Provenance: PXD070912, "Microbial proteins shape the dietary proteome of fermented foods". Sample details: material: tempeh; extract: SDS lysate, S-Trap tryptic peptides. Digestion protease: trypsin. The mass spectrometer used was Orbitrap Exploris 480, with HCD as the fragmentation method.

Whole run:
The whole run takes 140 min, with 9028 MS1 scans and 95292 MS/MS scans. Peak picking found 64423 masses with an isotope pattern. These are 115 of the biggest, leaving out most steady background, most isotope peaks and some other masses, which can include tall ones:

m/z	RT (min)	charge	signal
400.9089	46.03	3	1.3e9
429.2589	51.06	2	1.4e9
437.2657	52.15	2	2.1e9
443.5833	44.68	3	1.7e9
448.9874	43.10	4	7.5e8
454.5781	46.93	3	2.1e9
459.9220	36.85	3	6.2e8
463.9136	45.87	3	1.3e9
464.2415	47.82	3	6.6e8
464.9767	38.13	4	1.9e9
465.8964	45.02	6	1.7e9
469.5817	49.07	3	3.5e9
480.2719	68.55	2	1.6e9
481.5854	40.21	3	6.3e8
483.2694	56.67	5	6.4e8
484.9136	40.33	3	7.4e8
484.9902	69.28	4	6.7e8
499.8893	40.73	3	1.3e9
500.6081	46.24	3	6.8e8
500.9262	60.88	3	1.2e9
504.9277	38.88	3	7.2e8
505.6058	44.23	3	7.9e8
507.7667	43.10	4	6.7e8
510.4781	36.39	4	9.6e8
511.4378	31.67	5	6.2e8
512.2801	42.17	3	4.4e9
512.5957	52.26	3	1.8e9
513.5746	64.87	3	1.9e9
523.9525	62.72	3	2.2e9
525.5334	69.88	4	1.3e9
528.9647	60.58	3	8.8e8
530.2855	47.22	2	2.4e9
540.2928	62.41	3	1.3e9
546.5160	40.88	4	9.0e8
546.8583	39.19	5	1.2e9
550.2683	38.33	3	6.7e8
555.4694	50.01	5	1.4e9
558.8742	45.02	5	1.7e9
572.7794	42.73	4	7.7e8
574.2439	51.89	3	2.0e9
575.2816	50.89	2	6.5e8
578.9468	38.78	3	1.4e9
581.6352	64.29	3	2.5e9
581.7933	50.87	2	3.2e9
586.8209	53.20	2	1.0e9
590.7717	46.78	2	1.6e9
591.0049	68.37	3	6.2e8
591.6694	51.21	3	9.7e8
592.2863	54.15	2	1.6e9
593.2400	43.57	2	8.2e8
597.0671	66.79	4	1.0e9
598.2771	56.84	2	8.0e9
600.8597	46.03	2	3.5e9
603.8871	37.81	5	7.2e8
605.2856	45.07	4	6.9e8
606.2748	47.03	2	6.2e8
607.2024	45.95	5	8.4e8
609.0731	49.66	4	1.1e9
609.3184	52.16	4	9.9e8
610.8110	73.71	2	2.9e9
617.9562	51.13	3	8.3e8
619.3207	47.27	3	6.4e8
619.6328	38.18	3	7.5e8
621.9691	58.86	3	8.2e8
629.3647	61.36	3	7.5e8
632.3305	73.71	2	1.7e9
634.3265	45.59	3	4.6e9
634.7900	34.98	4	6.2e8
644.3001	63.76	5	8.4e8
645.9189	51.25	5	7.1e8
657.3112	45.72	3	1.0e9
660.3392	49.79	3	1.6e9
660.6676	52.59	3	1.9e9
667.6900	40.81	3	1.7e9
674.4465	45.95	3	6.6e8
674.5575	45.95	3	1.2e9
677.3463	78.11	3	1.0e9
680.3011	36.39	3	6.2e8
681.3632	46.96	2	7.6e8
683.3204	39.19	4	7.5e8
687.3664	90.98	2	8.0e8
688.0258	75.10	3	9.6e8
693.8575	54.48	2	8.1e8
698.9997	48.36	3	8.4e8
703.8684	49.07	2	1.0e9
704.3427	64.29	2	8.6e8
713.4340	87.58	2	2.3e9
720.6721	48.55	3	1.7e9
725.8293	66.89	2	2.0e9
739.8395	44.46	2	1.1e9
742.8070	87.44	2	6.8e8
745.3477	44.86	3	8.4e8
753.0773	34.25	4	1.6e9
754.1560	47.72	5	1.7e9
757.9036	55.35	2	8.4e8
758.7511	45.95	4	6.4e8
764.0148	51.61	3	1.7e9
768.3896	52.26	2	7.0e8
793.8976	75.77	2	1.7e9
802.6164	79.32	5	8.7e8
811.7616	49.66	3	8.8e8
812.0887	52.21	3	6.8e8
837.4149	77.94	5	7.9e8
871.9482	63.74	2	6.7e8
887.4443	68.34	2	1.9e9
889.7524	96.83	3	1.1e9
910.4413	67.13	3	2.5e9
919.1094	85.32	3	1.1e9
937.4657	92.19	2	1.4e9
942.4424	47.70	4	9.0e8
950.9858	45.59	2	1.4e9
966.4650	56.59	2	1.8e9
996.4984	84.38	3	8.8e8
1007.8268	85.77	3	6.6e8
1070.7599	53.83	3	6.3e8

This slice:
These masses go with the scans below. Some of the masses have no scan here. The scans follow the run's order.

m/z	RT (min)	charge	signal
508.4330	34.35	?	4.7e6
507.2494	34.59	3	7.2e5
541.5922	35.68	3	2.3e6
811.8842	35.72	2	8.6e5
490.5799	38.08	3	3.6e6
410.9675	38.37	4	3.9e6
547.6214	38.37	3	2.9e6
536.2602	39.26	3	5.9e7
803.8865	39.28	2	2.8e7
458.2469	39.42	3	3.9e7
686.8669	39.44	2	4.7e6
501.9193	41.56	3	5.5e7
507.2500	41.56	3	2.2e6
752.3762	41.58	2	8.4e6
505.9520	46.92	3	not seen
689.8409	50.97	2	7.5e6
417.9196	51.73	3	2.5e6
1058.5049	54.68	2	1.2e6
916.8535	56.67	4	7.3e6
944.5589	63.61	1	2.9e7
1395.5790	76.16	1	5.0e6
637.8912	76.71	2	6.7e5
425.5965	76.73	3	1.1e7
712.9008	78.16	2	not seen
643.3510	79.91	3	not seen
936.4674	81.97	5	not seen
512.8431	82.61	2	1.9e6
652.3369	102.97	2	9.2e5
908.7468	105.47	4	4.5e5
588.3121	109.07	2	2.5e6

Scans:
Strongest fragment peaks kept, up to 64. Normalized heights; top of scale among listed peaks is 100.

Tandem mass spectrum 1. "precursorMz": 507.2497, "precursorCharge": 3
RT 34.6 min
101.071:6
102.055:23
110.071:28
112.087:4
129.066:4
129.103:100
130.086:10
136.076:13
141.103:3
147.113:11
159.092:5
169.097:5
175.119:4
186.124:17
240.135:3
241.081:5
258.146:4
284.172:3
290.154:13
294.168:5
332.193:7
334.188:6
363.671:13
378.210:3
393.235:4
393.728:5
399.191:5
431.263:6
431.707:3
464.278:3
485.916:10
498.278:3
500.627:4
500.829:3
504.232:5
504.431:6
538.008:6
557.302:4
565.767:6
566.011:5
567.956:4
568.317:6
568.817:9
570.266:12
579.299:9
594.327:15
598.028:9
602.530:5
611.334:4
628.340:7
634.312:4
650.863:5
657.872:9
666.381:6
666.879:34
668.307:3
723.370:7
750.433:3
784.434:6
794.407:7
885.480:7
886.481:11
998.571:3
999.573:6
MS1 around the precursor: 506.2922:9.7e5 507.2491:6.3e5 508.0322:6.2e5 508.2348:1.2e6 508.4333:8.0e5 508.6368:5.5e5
Best match: RHVADM(ox)AEYVGQK (near certain, 99%)
What each peak is: 101.071 (immonium Q), 102.055 (immonium E), 110.071 (immonium H), 112.087 (immonium R-NH3), 129.103 (y1-H2O), 130.086 (y1-NH3), 136.076 (immonium Y), 147.113 (y1), 258.146 (y2-NH3), 290.154 (b5++), 294.168 (b2), 332.193 (y3), 363.671 (b6++), 393.235 (b3), 399.191 (b7++), 431.263 (y4), 464.278 (b4), 485.916 (p-CH4SO+++), 579.299 (b5), 594.327 (y5), 723.370 (y6), 794.407 (y7)
Probably co-isolated: GKPVHLTGVATTAHK, charge 3, m/z 506.29; its peaks: 186.124 (b2), 284.172 (y2), 557.302 (y5), 628.340 (y6), 784.434 (y8), 885.480 (y9), 998.571 (y10)

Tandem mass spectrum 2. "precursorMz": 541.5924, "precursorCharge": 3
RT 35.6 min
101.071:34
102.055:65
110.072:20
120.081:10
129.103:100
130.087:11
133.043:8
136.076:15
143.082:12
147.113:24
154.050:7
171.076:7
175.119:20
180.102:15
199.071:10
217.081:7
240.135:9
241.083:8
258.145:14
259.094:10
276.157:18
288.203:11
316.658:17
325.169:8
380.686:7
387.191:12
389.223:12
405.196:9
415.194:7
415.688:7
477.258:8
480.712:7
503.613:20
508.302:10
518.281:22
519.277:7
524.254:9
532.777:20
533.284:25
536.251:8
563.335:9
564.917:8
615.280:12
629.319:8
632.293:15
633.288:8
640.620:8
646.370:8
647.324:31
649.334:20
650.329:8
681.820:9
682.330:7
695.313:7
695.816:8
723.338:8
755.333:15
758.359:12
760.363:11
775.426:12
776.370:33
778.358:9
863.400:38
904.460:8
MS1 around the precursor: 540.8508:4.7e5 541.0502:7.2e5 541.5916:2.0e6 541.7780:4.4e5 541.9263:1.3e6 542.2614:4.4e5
Best match: KIM(ox)ENQSEELEEK (near certain, 99%)
What each peak is: 101.071 (immonium Q), 102.055 (immonium E), 129.103 (y1-H2O), 130.087 (y1-NH3), 147.113 (y1), 258.145 (y2-H2O), 276.157 (y2), 316.658 (b5++), 380.686 (b6++), 387.191 (y3-H2O), 389.223 (b3), 405.196 (y3), 415.194 (b7-H2O++), 415.688 (b7-NH3++), 518.281 (y4), 615.280 (b5-NH3), 629.319 (y5-H2O), 647.324 (y5), 758.359 (y6-H2O), 760.363 (b6), 776.370 (y6), 863.400 (y7)

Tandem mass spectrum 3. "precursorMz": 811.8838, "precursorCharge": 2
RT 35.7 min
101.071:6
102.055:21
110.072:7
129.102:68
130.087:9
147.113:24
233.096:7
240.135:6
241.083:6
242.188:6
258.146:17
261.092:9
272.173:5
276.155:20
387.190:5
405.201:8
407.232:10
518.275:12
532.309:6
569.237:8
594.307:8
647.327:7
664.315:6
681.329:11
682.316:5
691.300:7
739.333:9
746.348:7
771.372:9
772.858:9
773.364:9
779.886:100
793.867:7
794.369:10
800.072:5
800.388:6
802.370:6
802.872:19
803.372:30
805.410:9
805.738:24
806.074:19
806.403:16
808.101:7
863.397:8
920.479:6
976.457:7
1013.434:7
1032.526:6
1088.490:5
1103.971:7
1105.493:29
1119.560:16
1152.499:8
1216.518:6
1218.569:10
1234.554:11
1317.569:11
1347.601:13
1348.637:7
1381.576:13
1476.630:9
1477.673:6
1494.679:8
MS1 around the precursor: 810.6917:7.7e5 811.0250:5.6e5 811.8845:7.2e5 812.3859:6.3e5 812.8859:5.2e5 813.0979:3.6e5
The same neutral mass as scan 2, at another charge and at about the same time. Recurring here: scan 2's y1, y2, y3, y4, y5 and y7.
Best match: KIM(ox)ENQSEELEEK (near certain, 99%)
What each peak is: 101.071 (immonium Q), 102.055 (immonium E), 129.102 (y1-H2O), 130.087 (y1-NH3), 147.113 (y1), 242.188 (b2), 258.146 (y2-H2O), 276.155 (y2), 387.190 (y3-H2O), 405.201 (y3), 518.275 (y4), 647.327 (y5), 691.300 (y11++), 739.333 (y12-NH3++), 779.886 (p-CH4SO++), 802.872 (p-H2O++), 803.372 (p-NH3++), 863.397 (y7), 976.457 (b8), 1088.490 (y9-NH3), 1105.493 (b9), 1216.518 (y10-H2O), 1218.569 (b10), 1234.554 (y10), 1347.601 (b11), 1381.576 (y11), 1476.630 (b12), 1494.679 (y12)

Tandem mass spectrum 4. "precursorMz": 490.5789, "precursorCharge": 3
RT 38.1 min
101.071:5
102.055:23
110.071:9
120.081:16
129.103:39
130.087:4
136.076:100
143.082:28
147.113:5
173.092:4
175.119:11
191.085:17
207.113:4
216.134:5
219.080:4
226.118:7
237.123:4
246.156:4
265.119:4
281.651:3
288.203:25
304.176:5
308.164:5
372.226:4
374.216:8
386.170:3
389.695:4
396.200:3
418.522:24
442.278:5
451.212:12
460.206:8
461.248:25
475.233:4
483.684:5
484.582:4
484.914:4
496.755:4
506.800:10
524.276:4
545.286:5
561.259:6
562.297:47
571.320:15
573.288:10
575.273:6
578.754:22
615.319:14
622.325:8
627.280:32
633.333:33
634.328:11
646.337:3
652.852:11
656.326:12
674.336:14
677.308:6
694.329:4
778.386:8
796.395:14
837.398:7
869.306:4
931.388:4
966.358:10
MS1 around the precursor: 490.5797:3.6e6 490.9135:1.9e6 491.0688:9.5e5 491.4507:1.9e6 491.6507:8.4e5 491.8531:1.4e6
Best match: SKEDITYATSQAR (near certain, 99%)
What each peak is: 101.071 (immonium Q), 102.055 (immonium E), 136.076 (immonium Y), 173.092 (b3++), 175.119 (y1), 216.134 (b2), 237.123 (internal TY-CO), 246.156 (y2), 265.119 (internal TY), 281.651 (y5++), 308.164 (y6-H2O++), 374.216 (y3), 389.695 (y7-H2O++), 460.206 (b4), 461.248 (y4), 562.297 (y5), 573.288 (b5), 615.319 (y6-H2O), 633.333 (y6), 646.337 (a6), 656.326 (b6-H2O), 674.336 (b6), 778.386 (y7-H2O), 796.395 (y7), 837.398 (b7)

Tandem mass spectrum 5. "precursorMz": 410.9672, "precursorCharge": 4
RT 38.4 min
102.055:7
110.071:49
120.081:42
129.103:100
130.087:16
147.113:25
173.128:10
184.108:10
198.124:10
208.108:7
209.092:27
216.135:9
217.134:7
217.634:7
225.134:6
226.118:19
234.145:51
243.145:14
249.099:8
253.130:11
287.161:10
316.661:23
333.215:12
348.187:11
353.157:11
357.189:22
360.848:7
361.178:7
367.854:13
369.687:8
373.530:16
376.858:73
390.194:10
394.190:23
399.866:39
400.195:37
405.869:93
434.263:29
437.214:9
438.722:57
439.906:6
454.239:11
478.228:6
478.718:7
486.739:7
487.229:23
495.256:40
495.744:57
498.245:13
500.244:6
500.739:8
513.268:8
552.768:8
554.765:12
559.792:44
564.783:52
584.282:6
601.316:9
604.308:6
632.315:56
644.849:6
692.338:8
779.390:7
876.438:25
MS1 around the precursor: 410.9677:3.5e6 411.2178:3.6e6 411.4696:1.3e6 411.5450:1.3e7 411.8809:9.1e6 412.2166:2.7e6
Best match: SQHPELKC(cam)AGVTVSK (near certain, 99%)
What each peak is: 102.055 (immonium E), 110.071 (immonium H), 129.103 (y1-H2O), 130.087 (y1-NH3), 147.113 (y1), 216.135 (y2-H2O), 217.634 (y4++), 234.145 (y2), 333.215 (y3), 353.157 (b3), 434.263 (y4), 554.765 (b10++), 644.849 (y12++), 692.338 (b6)

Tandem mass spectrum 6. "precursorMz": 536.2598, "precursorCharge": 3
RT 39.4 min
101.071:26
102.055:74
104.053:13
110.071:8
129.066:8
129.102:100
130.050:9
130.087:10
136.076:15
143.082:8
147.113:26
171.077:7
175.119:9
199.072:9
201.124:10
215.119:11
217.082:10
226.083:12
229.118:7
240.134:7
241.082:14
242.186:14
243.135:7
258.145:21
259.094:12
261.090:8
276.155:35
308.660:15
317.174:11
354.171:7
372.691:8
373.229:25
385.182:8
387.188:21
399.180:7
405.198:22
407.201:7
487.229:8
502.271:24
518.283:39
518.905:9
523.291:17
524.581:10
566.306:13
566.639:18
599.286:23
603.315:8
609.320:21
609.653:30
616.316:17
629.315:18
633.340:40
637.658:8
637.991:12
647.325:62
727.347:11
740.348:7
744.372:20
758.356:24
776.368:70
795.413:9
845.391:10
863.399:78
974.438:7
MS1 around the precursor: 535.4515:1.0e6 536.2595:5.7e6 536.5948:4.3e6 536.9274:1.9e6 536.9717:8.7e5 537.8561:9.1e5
Against scan 3, this peptide measures about 16.00 Da lighter. Recurring here: that scan's b2, y1, y2, y3, y4, y5 and y7.
Best match: KIMENQSEELEEK (near certain, 99%)
What each peak is: 101.071 (immonium Q), 102.055 (immonium E), 104.053 (immonium M), 129.102 (y1-H2O), 130.087 (y1-NH3), 147.113 (y1), 199.072 (internal SE-H2O), 217.082 (internal SE), 241.082 (internal EE-H2O), 242.186 (b2), 243.135 (internal EL), 258.145 (y2-H2O), 259.094 (internal EE), 261.090 (internal ME), 276.155 (y2), 308.660 (b5++), 372.691 (b6++), 373.229 (b3), 387.188 (y3-H2O), 405.198 (y3), 407.201 (b7-H2O++), 487.229 (y8-H2O++), 502.271 (b4), 518.283 (y4), 599.286 (b5-NH3), 616.316 (b5), 629.315 (y5-H2O), 647.325 (y5), 727.347 (b6-NH3), 744.372 (b6), 758.356 (y6-H2O), 776.368 (y6), 845.391 (y7-H2O), 863.399 (y7), 974.438 (y8-NH3)

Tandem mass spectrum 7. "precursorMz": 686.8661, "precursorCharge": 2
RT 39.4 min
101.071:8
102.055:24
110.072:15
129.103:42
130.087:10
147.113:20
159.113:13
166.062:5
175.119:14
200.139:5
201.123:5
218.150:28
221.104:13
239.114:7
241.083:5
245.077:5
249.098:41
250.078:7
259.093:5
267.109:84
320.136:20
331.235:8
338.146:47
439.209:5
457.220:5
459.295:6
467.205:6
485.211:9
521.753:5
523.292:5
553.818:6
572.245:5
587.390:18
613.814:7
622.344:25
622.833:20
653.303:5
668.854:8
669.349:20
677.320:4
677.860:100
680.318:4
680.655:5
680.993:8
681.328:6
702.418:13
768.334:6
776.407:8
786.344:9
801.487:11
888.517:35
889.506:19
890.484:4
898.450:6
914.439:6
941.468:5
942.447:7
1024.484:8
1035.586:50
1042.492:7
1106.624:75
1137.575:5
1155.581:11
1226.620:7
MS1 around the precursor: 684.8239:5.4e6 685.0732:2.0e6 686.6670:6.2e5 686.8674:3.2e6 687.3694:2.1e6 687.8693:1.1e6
Best match: EHAFSVDKQIAK (near certain, 99%)
What each peak is: 101.071 (immonium Q), 102.055 (a1), 110.072 (immonium H), 129.103 (y1-H2O), 130.087 (y1-NH3), 147.113 (y1), 200.139 (y2-H2O), 201.123 (y2-NH3), 218.150 (y2), 239.114 (a2), 249.098 (b2-H2O), 267.109 (b2), 320.136 (b3-H2O), 331.235 (y3), 338.146 (b3), 457.220 (a4), 459.295 (y4), 467.205 (b4-H2O), 485.211 (b4), 521.753 (b9++), 553.818 (y10++), 572.245 (b5), 587.390 (y5), 613.814 (b11++), 622.344 (y11++), 653.303 (b6-H2O), 677.860 (p-H2O++), 702.418 (y6), 768.334 (b7-H2O), 786.344 (b7), 801.487 (y7), 888.517 (y8), 914.439 (b8), 1024.484 (b9-H2O), 1035.586 (y9), 1042.492 (b9), 1106.624 (y10), 1137.575 (b10-H2O), 1155.581 (b10), 1226.620 (b11)

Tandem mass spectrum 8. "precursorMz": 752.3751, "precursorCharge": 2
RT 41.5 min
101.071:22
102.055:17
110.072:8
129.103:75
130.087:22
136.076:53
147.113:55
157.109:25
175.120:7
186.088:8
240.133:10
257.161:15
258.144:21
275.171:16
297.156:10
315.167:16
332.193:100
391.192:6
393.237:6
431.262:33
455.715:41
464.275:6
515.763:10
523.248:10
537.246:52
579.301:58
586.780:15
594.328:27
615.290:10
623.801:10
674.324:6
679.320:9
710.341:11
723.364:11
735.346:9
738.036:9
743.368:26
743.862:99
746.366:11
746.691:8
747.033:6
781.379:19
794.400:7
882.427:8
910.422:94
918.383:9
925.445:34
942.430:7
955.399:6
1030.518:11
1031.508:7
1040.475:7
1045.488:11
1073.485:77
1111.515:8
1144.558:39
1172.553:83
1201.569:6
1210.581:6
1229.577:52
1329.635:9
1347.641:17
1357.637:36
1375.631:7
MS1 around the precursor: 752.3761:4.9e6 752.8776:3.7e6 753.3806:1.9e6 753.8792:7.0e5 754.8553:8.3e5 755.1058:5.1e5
Against scan 1, the neutral mass is about 15.99 Da lighter. Shared peaks include that scan's b4, b5, y1, y3, y4, y5, y6 and y7. Shifted by that mass, divided by the ion's charge: that scan's b7++ to 391.192.
Best match: RHVADMAEYVGQK (near certain, 99%)
What each peak is: 101.071 (immonium Q), 102.055 (immonium E), 110.072 (immonium H), 129.103 (y1-H2O), 130.087 (y1-NH3), 136.076 (immonium Y), 147.113 (y1), 186.088 (internal GQ), 257.161 (y2-H2O), 258.144 (y2-NH3), 275.171 (y2), 315.167 (y3-NH3), 332.193 (y3), 391.192 (b7++), 393.237 (b3), 431.262 (y4), 455.715 (b8++), 464.275 (b4), 537.246 (b9++), 579.301 (b5), 586.780 (b10++), 594.328 (y5), 615.290 (b11++), 674.324 (y12++), 679.320 (b12++), 710.341 (b6), 723.364 (y6), 743.368 (p-H2O++), 743.862 (p-NH3++), 781.379 (b7), 794.400 (y7), 882.427 (a8), 910.422 (b8), 925.445 (y8), 1040.475 (y9), 1045.488 (a9), 1073.485 (b9), 1111.515 (y10), 1144.558 (a10), 1172.553 (b10), 1210.581 (y11), 1229.577 (b11), 1329.635 (y12-H2O), 1347.641 (y12), 1357.637 (b12)

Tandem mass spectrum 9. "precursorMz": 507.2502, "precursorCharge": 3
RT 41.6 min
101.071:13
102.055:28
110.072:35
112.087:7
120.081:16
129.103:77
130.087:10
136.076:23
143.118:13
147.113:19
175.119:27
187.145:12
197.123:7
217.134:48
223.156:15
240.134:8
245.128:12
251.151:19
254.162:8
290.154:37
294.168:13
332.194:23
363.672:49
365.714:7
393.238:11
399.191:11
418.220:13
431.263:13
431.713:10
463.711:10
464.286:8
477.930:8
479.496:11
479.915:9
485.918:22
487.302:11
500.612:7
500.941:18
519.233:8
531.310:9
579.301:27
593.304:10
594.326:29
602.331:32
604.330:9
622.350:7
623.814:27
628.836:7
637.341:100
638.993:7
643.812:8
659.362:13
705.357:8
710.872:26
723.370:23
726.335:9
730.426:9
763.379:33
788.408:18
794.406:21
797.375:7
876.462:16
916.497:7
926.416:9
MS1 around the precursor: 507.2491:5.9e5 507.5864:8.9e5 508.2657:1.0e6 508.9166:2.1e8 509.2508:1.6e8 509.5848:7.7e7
Same precursor as scan 1, but 7 min later. Shared peaks include scan 1's b6++, b7++, y1, y3, y4, y5, y6 and y7.
Best match: RHVADM(ox)AEYVGQK (near certain, 99%)
What each peak is: 101.071 (immonium Q), 102.055 (immonium E), 110.072 (immonium H), 112.087 (immonium R-NH3), 129.103 (y1-H2O), 130.087 (y1-NH3), 136.076 (immonium Y), 147.113 (y1), 197.123 (b3++), 290.154 (b5++), 294.168 (b2), 332.194 (y3), 363.672 (b6++), 393.238 (b3), 399.191 (b7++), 431.263 (y4), 463.711 (b8++), 485.918 (p-CH4SO+++), 579.301 (b5), 594.326 (y5), 705.357 (y6-H2O), 723.370 (y6), 726.335 (b6), 794.406 (y7), 797.375 (b7), 926.416 (b8)

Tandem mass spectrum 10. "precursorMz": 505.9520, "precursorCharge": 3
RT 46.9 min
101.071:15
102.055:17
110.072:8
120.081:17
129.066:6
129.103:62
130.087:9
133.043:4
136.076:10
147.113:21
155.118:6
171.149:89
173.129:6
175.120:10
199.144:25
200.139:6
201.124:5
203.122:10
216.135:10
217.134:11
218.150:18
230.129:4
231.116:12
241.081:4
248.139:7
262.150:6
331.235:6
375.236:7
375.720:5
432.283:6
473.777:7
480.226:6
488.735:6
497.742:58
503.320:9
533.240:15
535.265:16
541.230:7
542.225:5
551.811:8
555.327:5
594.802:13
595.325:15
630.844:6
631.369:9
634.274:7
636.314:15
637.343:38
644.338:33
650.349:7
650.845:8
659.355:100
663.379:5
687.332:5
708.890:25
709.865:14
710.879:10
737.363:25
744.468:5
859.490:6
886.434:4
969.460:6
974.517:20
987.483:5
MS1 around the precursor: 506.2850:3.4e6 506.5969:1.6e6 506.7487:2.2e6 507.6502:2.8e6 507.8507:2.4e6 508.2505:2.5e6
Best match: VVGASKDDLQATIAK (near certain, 99%)
What each peak is: 101.071 (immonium Q), 129.066 (internal GA), 129.103 (y1-H2O), 130.087 (y1-NH3), 147.113 (y1), 171.149 (a2), 199.144 (b2), 200.139 (y2-H2O), 201.124 (y2-NH3), 216.135 (internal SK), 218.150 (y2), 331.235 (y3), 432.283 (y4), 503.320 (y5), 551.811 (y10++), 595.325 (y11++), 630.844 (y12++), 650.349 (y13-H2O++), 650.845 (y13-NH3++), 659.355 (y13++), 708.890 (y14++), 744.468 (y7), 859.490 (y8), 974.517 (y9)
Probably co-isolated: QFTTC(cam)LSR, charge 2, m/z 506.75; its peaks: 175.120 (y1), 262.150 (y2), 375.236 (y3), 535.265 (y4), 636.314 (y5), 737.363 (y6)

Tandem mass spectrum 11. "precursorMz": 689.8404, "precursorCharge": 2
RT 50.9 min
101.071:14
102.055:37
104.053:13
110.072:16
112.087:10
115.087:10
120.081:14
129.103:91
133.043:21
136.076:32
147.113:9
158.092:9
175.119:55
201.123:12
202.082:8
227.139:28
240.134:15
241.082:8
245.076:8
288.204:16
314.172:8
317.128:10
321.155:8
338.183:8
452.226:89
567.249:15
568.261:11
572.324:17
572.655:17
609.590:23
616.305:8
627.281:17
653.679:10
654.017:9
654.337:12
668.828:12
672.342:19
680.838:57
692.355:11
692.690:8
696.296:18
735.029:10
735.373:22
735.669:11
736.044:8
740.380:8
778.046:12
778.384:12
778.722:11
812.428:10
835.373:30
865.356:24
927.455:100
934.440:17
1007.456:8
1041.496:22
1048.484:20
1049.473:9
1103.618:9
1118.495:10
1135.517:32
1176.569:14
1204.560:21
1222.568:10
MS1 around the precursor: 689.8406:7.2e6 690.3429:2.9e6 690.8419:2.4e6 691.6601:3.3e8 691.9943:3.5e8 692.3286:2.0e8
Best match: (ac)-ALSNVREDNYR (near certain, 99%)
What each peak is: 102.055 (immonium E), 112.087 (immonium R-NH3), 136.076 (immonium Y), 158.092 (y1-NH3), 175.119 (y1), 201.123 (internal LS), 202.082 (internal SN), 227.139 (b2), 245.076 (internal ED), 314.172 (b3), 321.155 (y2-NH3), 338.183 (y2), 452.226 (y3), 567.249 (y4), 568.261 (y9-NH3++), 680.838 (p-H2O++), 696.296 (y5), 812.428 (b7), 835.373 (y6-NH3), 927.455 (b8), 934.440 (y7-NH3), 1041.496 (b9), 1048.484 (y8-NH3), 1135.517 (y9-NH3), 1176.569 (a10), 1204.560 (b10)

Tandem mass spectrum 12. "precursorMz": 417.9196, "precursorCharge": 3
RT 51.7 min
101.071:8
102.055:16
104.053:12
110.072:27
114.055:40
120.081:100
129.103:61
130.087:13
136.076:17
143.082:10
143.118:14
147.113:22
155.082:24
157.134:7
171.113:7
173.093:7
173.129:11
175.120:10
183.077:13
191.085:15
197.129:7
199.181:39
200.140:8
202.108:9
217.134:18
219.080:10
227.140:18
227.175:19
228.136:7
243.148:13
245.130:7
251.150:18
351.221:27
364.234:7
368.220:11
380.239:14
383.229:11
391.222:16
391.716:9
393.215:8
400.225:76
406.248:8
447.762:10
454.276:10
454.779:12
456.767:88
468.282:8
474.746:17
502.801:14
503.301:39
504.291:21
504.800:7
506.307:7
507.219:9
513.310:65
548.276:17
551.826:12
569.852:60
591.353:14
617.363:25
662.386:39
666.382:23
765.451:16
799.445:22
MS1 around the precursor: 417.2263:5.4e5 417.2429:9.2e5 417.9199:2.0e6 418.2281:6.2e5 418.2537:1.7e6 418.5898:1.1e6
Best match: (ac)-ALILHATKTNK (near certain, 99%)
What each peak is: 110.072 (immonium H), 114.055 (b1), 129.103 (y1-H2O), 130.087 (y1-NH3), 147.113 (y1), 173.093 (y3-NH3++), 199.181 (internal LI-CO), 227.140 (b2), 227.175 (internal LI), 251.150 (internal LH), 364.234 (internal ILH), 380.239 (y10+++), 391.222 (y7-H2O++), 391.716 (y7-NH3++), 400.225 (y7++), 447.762 (y8-H2O++), 456.767 (y8++), 504.800 (y9-NH3++), 513.310 (y9++), 569.852 (y10++), 591.353 (y5), 662.386 (y6), 799.445 (y7)

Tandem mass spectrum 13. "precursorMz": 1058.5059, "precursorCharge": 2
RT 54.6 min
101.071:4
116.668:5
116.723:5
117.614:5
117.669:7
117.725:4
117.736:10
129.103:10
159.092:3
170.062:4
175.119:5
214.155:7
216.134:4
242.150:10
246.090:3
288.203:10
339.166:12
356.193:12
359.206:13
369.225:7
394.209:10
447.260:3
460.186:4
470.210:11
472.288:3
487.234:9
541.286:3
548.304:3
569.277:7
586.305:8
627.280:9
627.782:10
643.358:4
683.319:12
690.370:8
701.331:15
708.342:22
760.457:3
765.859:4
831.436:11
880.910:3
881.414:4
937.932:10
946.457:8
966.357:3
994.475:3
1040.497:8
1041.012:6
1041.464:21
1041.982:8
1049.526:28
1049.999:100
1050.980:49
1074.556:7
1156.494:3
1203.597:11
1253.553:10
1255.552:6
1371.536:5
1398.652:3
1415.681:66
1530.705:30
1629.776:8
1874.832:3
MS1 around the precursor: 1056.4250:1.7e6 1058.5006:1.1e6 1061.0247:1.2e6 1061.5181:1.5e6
Best match: QLNMVDPDEKDSTGNLPSR (near certain, 99%)
What each peak is: 101.071 (a1), 175.119 (y1), 214.155 (a2), 242.150 (b2), 246.090 (internal NM), 339.166 (b3-NH3), 356.193 (b3), 359.206 (y3), 460.186 (internal NMVD), 470.210 (b4-NH3), 472.288 (y4), 487.234 (b4), 569.277 (b5-NH3), 586.305 (b5), 643.358 (y6), 683.319 (b6-H2O), 701.331 (b6), 708.342 (y13++), 765.859 (y14++), 831.436 (y8), 880.910 (y16++), 881.414 (y16++ 13C), 937.932 (y17++), 946.457 (y9), 994.475 (y18++), 1049.999 (p-NH3++), 1074.556 (y10), 1203.597 (y11), 1398.652 (y13-NH3), 1415.681 (y13), 1629.776 (y15)

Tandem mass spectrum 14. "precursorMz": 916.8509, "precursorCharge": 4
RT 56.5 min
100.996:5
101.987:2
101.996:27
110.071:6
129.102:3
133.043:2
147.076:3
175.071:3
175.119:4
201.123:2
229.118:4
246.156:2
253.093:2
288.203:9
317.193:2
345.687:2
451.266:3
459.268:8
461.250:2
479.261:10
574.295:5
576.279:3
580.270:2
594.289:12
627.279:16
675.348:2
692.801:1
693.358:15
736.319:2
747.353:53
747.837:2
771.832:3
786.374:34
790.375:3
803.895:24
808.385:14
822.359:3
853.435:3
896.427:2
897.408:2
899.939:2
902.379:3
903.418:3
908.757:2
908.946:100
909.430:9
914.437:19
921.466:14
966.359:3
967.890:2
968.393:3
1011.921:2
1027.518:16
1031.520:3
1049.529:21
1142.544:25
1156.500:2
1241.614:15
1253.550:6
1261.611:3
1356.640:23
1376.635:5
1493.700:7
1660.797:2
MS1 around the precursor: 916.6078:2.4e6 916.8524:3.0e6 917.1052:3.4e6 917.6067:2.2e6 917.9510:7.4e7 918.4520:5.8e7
Best match: no reliable match

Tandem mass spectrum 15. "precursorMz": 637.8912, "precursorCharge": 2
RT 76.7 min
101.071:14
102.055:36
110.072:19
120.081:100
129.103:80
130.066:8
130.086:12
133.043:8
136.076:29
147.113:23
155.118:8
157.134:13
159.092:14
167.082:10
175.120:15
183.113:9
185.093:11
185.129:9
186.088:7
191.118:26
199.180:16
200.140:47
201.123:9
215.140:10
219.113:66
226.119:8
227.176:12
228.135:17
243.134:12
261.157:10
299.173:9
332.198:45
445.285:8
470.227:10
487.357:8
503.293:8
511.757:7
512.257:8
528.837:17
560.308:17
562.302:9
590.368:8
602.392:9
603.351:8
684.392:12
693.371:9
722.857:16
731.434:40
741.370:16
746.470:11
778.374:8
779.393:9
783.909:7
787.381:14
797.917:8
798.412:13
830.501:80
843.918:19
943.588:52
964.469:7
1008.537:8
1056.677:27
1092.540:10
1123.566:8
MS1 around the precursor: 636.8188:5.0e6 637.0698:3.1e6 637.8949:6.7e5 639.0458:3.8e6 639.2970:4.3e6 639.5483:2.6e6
Best match: FALLVEDLKVK (near certain, 99%)
What each peak is: 102.055 (immonium E), 120.081 (immonium F), 129.103 (y1-H2O), 130.086 (y1-NH3), 147.113 (y1), 157.134 (internal AL-CO), 185.129 (internal AL), 191.118 (a2), 199.180 (internal LL-CO), 219.113 (b2), 227.176 (internal LL), 332.198 (b3), 445.285 (b4), 487.357 (y4), 528.837 (y9++), 602.392 (y5), 731.434 (y6), 830.501 (y7), 943.588 (y8), 1056.677 (y9)

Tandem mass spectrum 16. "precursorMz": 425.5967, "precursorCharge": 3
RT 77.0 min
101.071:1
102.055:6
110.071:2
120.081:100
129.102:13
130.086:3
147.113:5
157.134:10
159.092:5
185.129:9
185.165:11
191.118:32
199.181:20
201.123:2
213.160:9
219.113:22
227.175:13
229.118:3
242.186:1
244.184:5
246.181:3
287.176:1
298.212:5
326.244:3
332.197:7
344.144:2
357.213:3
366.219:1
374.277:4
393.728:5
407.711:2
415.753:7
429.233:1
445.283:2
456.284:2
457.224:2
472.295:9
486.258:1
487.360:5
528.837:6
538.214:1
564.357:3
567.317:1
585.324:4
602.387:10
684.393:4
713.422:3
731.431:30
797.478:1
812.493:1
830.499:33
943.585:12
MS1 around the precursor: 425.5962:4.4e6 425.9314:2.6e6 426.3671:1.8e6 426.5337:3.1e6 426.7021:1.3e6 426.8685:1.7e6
The same neutral mass as scan 15, in a different charge state and at about the same time. Shared peaks include scan 15's b4, y1, y4, y5, y6, y7, y8 and y9++.
Best match: FALLVEDLKVK (near certain, 99%)
What each peak is: 102.055 (immonium E), 120.081 (immonium F), 129.102 (y1-H2O), 130.086 (y1-NH3), 147.113 (y1), 157.134 (internal AL-CO), 185.129 (internal AL), 185.165 (internal LV-CO), 191.118 (a2), 199.181 (internal LL-CO), 201.123 (internal VE-CO), 213.160 (internal LV), 219.113 (b2), 227.175 (internal LL), 229.118 (internal VE), 242.186 (internal LK), 244.184 (y4++), 246.181 (y2), 298.212 (internal ALL), 326.244 (internal LLV), 332.197 (b3), 344.144 (internal VED), 357.213 (y6-H2O++), 366.219 (y6++), 374.277 (y3), 415.753 (y7++), 445.283 (b4), 456.284 (internal DLKV), 472.295 (y8++), 486.258 (internal EDLK), 487.360 (y4), 528.837 (y9++), 564.357 (y10++), 602.387 (y5), 713.422 (y6-H2O), 731.431 (y6), 812.493 (y7-H2O), 830.499 (y7), 943.585 (y8)

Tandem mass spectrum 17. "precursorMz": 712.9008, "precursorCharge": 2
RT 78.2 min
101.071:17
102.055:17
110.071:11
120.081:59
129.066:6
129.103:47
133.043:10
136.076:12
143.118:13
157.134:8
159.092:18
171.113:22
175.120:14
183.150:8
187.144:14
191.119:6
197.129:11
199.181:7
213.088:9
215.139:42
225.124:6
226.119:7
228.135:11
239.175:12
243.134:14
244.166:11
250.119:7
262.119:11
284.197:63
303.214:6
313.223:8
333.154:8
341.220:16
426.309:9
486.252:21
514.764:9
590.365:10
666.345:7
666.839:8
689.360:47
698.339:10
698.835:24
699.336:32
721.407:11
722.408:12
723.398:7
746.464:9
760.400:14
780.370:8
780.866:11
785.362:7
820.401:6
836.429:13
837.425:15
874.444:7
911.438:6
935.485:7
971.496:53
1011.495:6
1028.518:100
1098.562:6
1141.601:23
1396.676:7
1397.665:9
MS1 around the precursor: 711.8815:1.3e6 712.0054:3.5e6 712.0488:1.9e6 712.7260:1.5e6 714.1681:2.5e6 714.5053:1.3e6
Best match: GLLLGPNAPSFNPK (near certain, 99%)
What each peak is: 120.081 (immonium F), 129.103 (y1-H2O), 143.118 (a2), 171.113 (b2), 244.166 (y2), 262.119 (internal FN), 284.197 (b3), 486.252 (y9++), 514.764 (y10++), 689.360 (y6), 760.400 (y7), 874.444 (y8), 971.496 (y9), 1011.495 (y10-NH3), 1028.518 (y10), 1141.601 (y11)

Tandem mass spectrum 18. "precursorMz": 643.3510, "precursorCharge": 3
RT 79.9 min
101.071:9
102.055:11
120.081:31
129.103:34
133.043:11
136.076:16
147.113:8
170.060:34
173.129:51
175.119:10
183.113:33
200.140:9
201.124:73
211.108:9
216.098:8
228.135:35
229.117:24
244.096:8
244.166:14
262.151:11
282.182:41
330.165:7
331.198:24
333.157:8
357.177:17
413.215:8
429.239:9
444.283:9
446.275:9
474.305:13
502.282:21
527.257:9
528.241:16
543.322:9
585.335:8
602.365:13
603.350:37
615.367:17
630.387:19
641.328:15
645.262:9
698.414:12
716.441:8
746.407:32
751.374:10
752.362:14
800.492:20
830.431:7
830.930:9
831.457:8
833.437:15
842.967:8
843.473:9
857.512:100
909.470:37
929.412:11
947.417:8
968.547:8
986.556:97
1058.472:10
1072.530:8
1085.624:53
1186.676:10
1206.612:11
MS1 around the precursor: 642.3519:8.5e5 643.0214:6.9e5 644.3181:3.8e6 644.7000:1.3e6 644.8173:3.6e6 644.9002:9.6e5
Best match: VKDELILDGNDIELVSR (very likely, 90%)
What each peak is: 102.055 (immonium E), 175.119 (y1), 262.151 (y2), 474.305 (y4), 585.335 (b5), 603.350 (y5), 698.414 (b6), 716.441 (y6), 831.457 (y7)

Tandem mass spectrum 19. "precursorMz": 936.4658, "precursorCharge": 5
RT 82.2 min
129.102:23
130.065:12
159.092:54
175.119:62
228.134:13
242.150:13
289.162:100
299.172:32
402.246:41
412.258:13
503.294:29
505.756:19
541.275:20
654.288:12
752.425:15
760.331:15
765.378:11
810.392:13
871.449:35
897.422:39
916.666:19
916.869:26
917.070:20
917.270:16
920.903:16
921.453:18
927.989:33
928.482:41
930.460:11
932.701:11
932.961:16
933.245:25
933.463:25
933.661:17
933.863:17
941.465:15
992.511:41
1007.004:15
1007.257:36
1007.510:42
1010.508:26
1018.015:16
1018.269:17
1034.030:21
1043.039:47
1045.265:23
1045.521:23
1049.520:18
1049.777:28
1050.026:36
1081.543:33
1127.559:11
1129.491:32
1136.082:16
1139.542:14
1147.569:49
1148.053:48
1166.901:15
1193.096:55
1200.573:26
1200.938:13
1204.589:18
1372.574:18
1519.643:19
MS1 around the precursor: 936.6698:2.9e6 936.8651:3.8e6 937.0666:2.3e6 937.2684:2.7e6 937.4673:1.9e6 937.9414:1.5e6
Best match: no reliable match

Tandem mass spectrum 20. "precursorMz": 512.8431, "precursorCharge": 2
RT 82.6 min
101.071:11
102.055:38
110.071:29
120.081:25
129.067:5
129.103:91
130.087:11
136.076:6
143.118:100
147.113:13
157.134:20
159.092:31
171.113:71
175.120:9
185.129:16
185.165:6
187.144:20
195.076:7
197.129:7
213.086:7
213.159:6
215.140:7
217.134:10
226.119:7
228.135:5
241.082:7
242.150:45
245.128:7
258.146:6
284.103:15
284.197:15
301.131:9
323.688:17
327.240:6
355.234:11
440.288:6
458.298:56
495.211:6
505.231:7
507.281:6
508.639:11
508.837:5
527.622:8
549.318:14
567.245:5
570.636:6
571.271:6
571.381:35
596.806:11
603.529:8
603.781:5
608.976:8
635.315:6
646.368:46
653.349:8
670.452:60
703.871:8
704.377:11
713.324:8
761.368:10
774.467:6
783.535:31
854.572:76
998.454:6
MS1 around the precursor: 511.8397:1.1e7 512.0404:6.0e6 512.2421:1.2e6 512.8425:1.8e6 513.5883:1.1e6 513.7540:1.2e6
Best match: AVALVLPTLK (near certain, 98%)
What each peak is: 129.103 (y1-H2O), 130.087 (y1-NH3), 143.118 (a2), 147.113 (y1), 157.134 (internal AL-CO), 171.113 (b2), 185.129 (internal AL), 185.165 (internal LV-CO), 187.144 (internal TL-CO), 197.129 (internal TL-H2O), 213.159 (internal LV), 215.140 (internal TL), 242.150 (b3), 284.197 (internal VAL), 327.240 (a4), 355.234 (b4), 440.288 (y4-H2O), 458.298 (y4), 571.381 (y5), 670.452 (y6), 783.535 (y7), 854.572 (y8)
Probably co-isolated: KTISSEDKPFNLR, charge 3, m/z 512.28; its peaks: 175.120 (y1), 549.318 (y4), 646.368 (y5), 761.368 (b7), 774.467 (y6)

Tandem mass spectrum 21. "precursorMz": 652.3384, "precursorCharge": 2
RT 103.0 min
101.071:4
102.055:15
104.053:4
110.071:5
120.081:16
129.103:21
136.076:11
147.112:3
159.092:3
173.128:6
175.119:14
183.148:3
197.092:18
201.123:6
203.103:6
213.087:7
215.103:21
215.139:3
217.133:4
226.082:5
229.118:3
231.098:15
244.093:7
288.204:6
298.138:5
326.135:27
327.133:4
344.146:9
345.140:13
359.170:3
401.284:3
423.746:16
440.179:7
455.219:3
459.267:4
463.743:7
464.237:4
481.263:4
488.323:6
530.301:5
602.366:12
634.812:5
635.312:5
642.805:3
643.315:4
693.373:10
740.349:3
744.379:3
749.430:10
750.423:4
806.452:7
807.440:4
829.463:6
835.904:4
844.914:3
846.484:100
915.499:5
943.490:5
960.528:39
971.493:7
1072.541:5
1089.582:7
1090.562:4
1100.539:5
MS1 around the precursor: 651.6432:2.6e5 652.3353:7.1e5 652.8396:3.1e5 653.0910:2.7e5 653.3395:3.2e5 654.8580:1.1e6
Best match: (ac)-ATENPFNSILR (near certain, 99%)
What each peak is: 102.055 (immonium E), 120.081 (immonium F), 173.128 (internal SI-CO), 175.119 (y1), 197.092 (b2-H2O), 201.123 (internal SI), 203.103 (internal TE-CO), 213.087 (internal TE-H2O), 215.103 (b2), 226.082 (internal EN-H2O), 231.098 (internal TE), 244.093 (internal EN), 288.204 (y2), 326.135 (b3-H2O), 327.133 (internal TEN-H2O), 344.146 (b3), 345.140 (internal TEN), 359.170 (internal NPF), 401.284 (y3), 423.746 (y7++), 440.179 (b4-H2O), 488.323 (y4), 602.366 (y5), 749.430 (y6), 829.463 (y7-NH3), 846.484 (y7), 960.528 (y8), 1072.541 (y9-NH3), 1089.582 (y9)

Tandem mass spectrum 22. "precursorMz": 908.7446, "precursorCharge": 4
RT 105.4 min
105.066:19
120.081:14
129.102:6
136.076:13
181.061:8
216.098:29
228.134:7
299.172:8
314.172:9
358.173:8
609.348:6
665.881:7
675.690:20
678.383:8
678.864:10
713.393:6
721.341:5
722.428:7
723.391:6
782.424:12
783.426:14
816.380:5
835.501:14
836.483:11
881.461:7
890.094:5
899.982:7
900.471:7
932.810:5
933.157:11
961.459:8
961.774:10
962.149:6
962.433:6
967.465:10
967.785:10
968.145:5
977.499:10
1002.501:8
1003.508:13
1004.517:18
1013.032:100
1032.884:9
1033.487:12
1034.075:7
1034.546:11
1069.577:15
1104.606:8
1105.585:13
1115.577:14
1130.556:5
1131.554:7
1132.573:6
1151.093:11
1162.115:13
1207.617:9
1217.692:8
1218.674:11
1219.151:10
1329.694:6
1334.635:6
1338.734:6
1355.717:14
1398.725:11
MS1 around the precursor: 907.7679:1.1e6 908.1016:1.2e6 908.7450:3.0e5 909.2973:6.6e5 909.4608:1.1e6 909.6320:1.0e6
Best match: APIAVGNVIPDGILAYLDEENKPQTVSIHSLATGK as its M+1 isotope (very likely, 90%)
What each peak is: 129.102 (y1-H2O), 136.076 (immonium Y), 713.393 (y7), 722.428 (b8), 782.424 (y15-NH3++), 835.501 (b9), 900.471 (y25+++), 932.810 (y26+++), 977.499 (y18++), 1104.606 (b12), 1115.577 (y20++), 1151.093 (y21++), 1207.617 (y22++), 1217.692 (b13), 1338.734 (y13), 1398.725 (y26++)

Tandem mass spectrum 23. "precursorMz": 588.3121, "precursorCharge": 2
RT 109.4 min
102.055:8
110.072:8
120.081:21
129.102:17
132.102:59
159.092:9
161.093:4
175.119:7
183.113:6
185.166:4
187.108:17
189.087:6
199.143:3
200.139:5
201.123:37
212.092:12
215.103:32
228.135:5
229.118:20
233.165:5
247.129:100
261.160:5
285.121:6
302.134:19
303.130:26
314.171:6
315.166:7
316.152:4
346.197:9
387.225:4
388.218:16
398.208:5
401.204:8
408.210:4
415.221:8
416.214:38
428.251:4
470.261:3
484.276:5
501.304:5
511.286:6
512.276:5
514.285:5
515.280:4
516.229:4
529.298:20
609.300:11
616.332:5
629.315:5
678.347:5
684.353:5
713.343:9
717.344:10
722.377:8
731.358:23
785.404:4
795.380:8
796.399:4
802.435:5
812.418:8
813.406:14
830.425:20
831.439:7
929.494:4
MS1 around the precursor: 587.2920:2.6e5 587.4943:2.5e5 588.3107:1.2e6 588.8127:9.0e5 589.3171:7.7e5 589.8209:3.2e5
Best match: TSNILSDVVDL (near certain, 99%)
What each peak is: 132.102 (y1), 161.093 (a2), 183.113 (internal LS-H2O), 187.108 (internal DV-CO), 189.087 (b2), 199.143 (internal VV), 200.139 (internal NI-CO), 201.123 (internal LS), 215.103 (internal DV), 228.135 (internal NI), 229.118 (y2-H2O), 247.129 (y2), 285.121 (b3-H2O), 302.134 (internal SDV), 303.130 (b3), 314.171 (internal DVV), 315.166 (internal SNI), 316.152 (internal LSD), 346.197 (y3), 388.218 (a4), 398.208 (b4-H2O), 401.204 (internal SDVV), 415.221 (internal LSDV), 416.214 (b4), 428.251 (internal SNIL), 501.304 (a5), 511.286 (b5-H2O), 512.276 (b5-NH3), 529.298 (b5), 616.332 (b6), 629.315 (y6-H2O), 713.343 (b7-H2O), 731.358 (b7), 802.435 (a8), 812.418 (b8-H2O), 813.406 (b8-NH3), 830.425 (b8), 929.494 (b9)

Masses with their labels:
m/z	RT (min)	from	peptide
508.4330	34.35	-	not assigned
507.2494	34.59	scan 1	RHVADM(ox)AEYVGQK
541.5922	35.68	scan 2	KIM(ox)ENQSEELEEK
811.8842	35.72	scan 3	KIM(ox)ENQSEELEEK
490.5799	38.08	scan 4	SKEDITYATSQAR
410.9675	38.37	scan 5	SQHPELKC(cam)AGVTVSK
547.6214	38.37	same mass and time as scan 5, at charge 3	SQHPELKC(cam)AGVTVSK
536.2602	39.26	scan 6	KIMENQSEELEEK
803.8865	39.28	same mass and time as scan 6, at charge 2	KIMENQSEELEEK
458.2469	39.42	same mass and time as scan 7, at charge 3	EHAFSVDKQIAK
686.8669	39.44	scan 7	EHAFSVDKQIAK
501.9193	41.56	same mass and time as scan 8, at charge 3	RHVADMAEYVGQK
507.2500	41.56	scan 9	RHVADM(ox)AEYVGQK
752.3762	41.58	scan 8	RHVADMAEYVGQK
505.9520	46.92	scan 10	VVGASKDDLQATIAK
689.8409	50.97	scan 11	(ac)-ALSNVREDNYR
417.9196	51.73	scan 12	(ac)-ALILHATKTNK
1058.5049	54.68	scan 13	QLNMVDPDEKDSTGNLPSR
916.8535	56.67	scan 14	not assigned
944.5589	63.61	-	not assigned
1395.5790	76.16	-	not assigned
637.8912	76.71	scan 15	FALLVEDLKVK
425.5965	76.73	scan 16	FALLVEDLKVK
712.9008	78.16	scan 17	GLLLGPNAPSFNPK
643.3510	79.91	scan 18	VKDELILDGNDIELVSR
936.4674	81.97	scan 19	not assigned
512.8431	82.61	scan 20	AVALVLPTLK
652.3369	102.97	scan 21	(ac)-ATENPFNSILR
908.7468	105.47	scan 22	APIAVGNVIPDGILAYLDEENKPQTVSIHSLATGK as its M+1 isotope
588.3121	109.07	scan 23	TSNILSDVVDL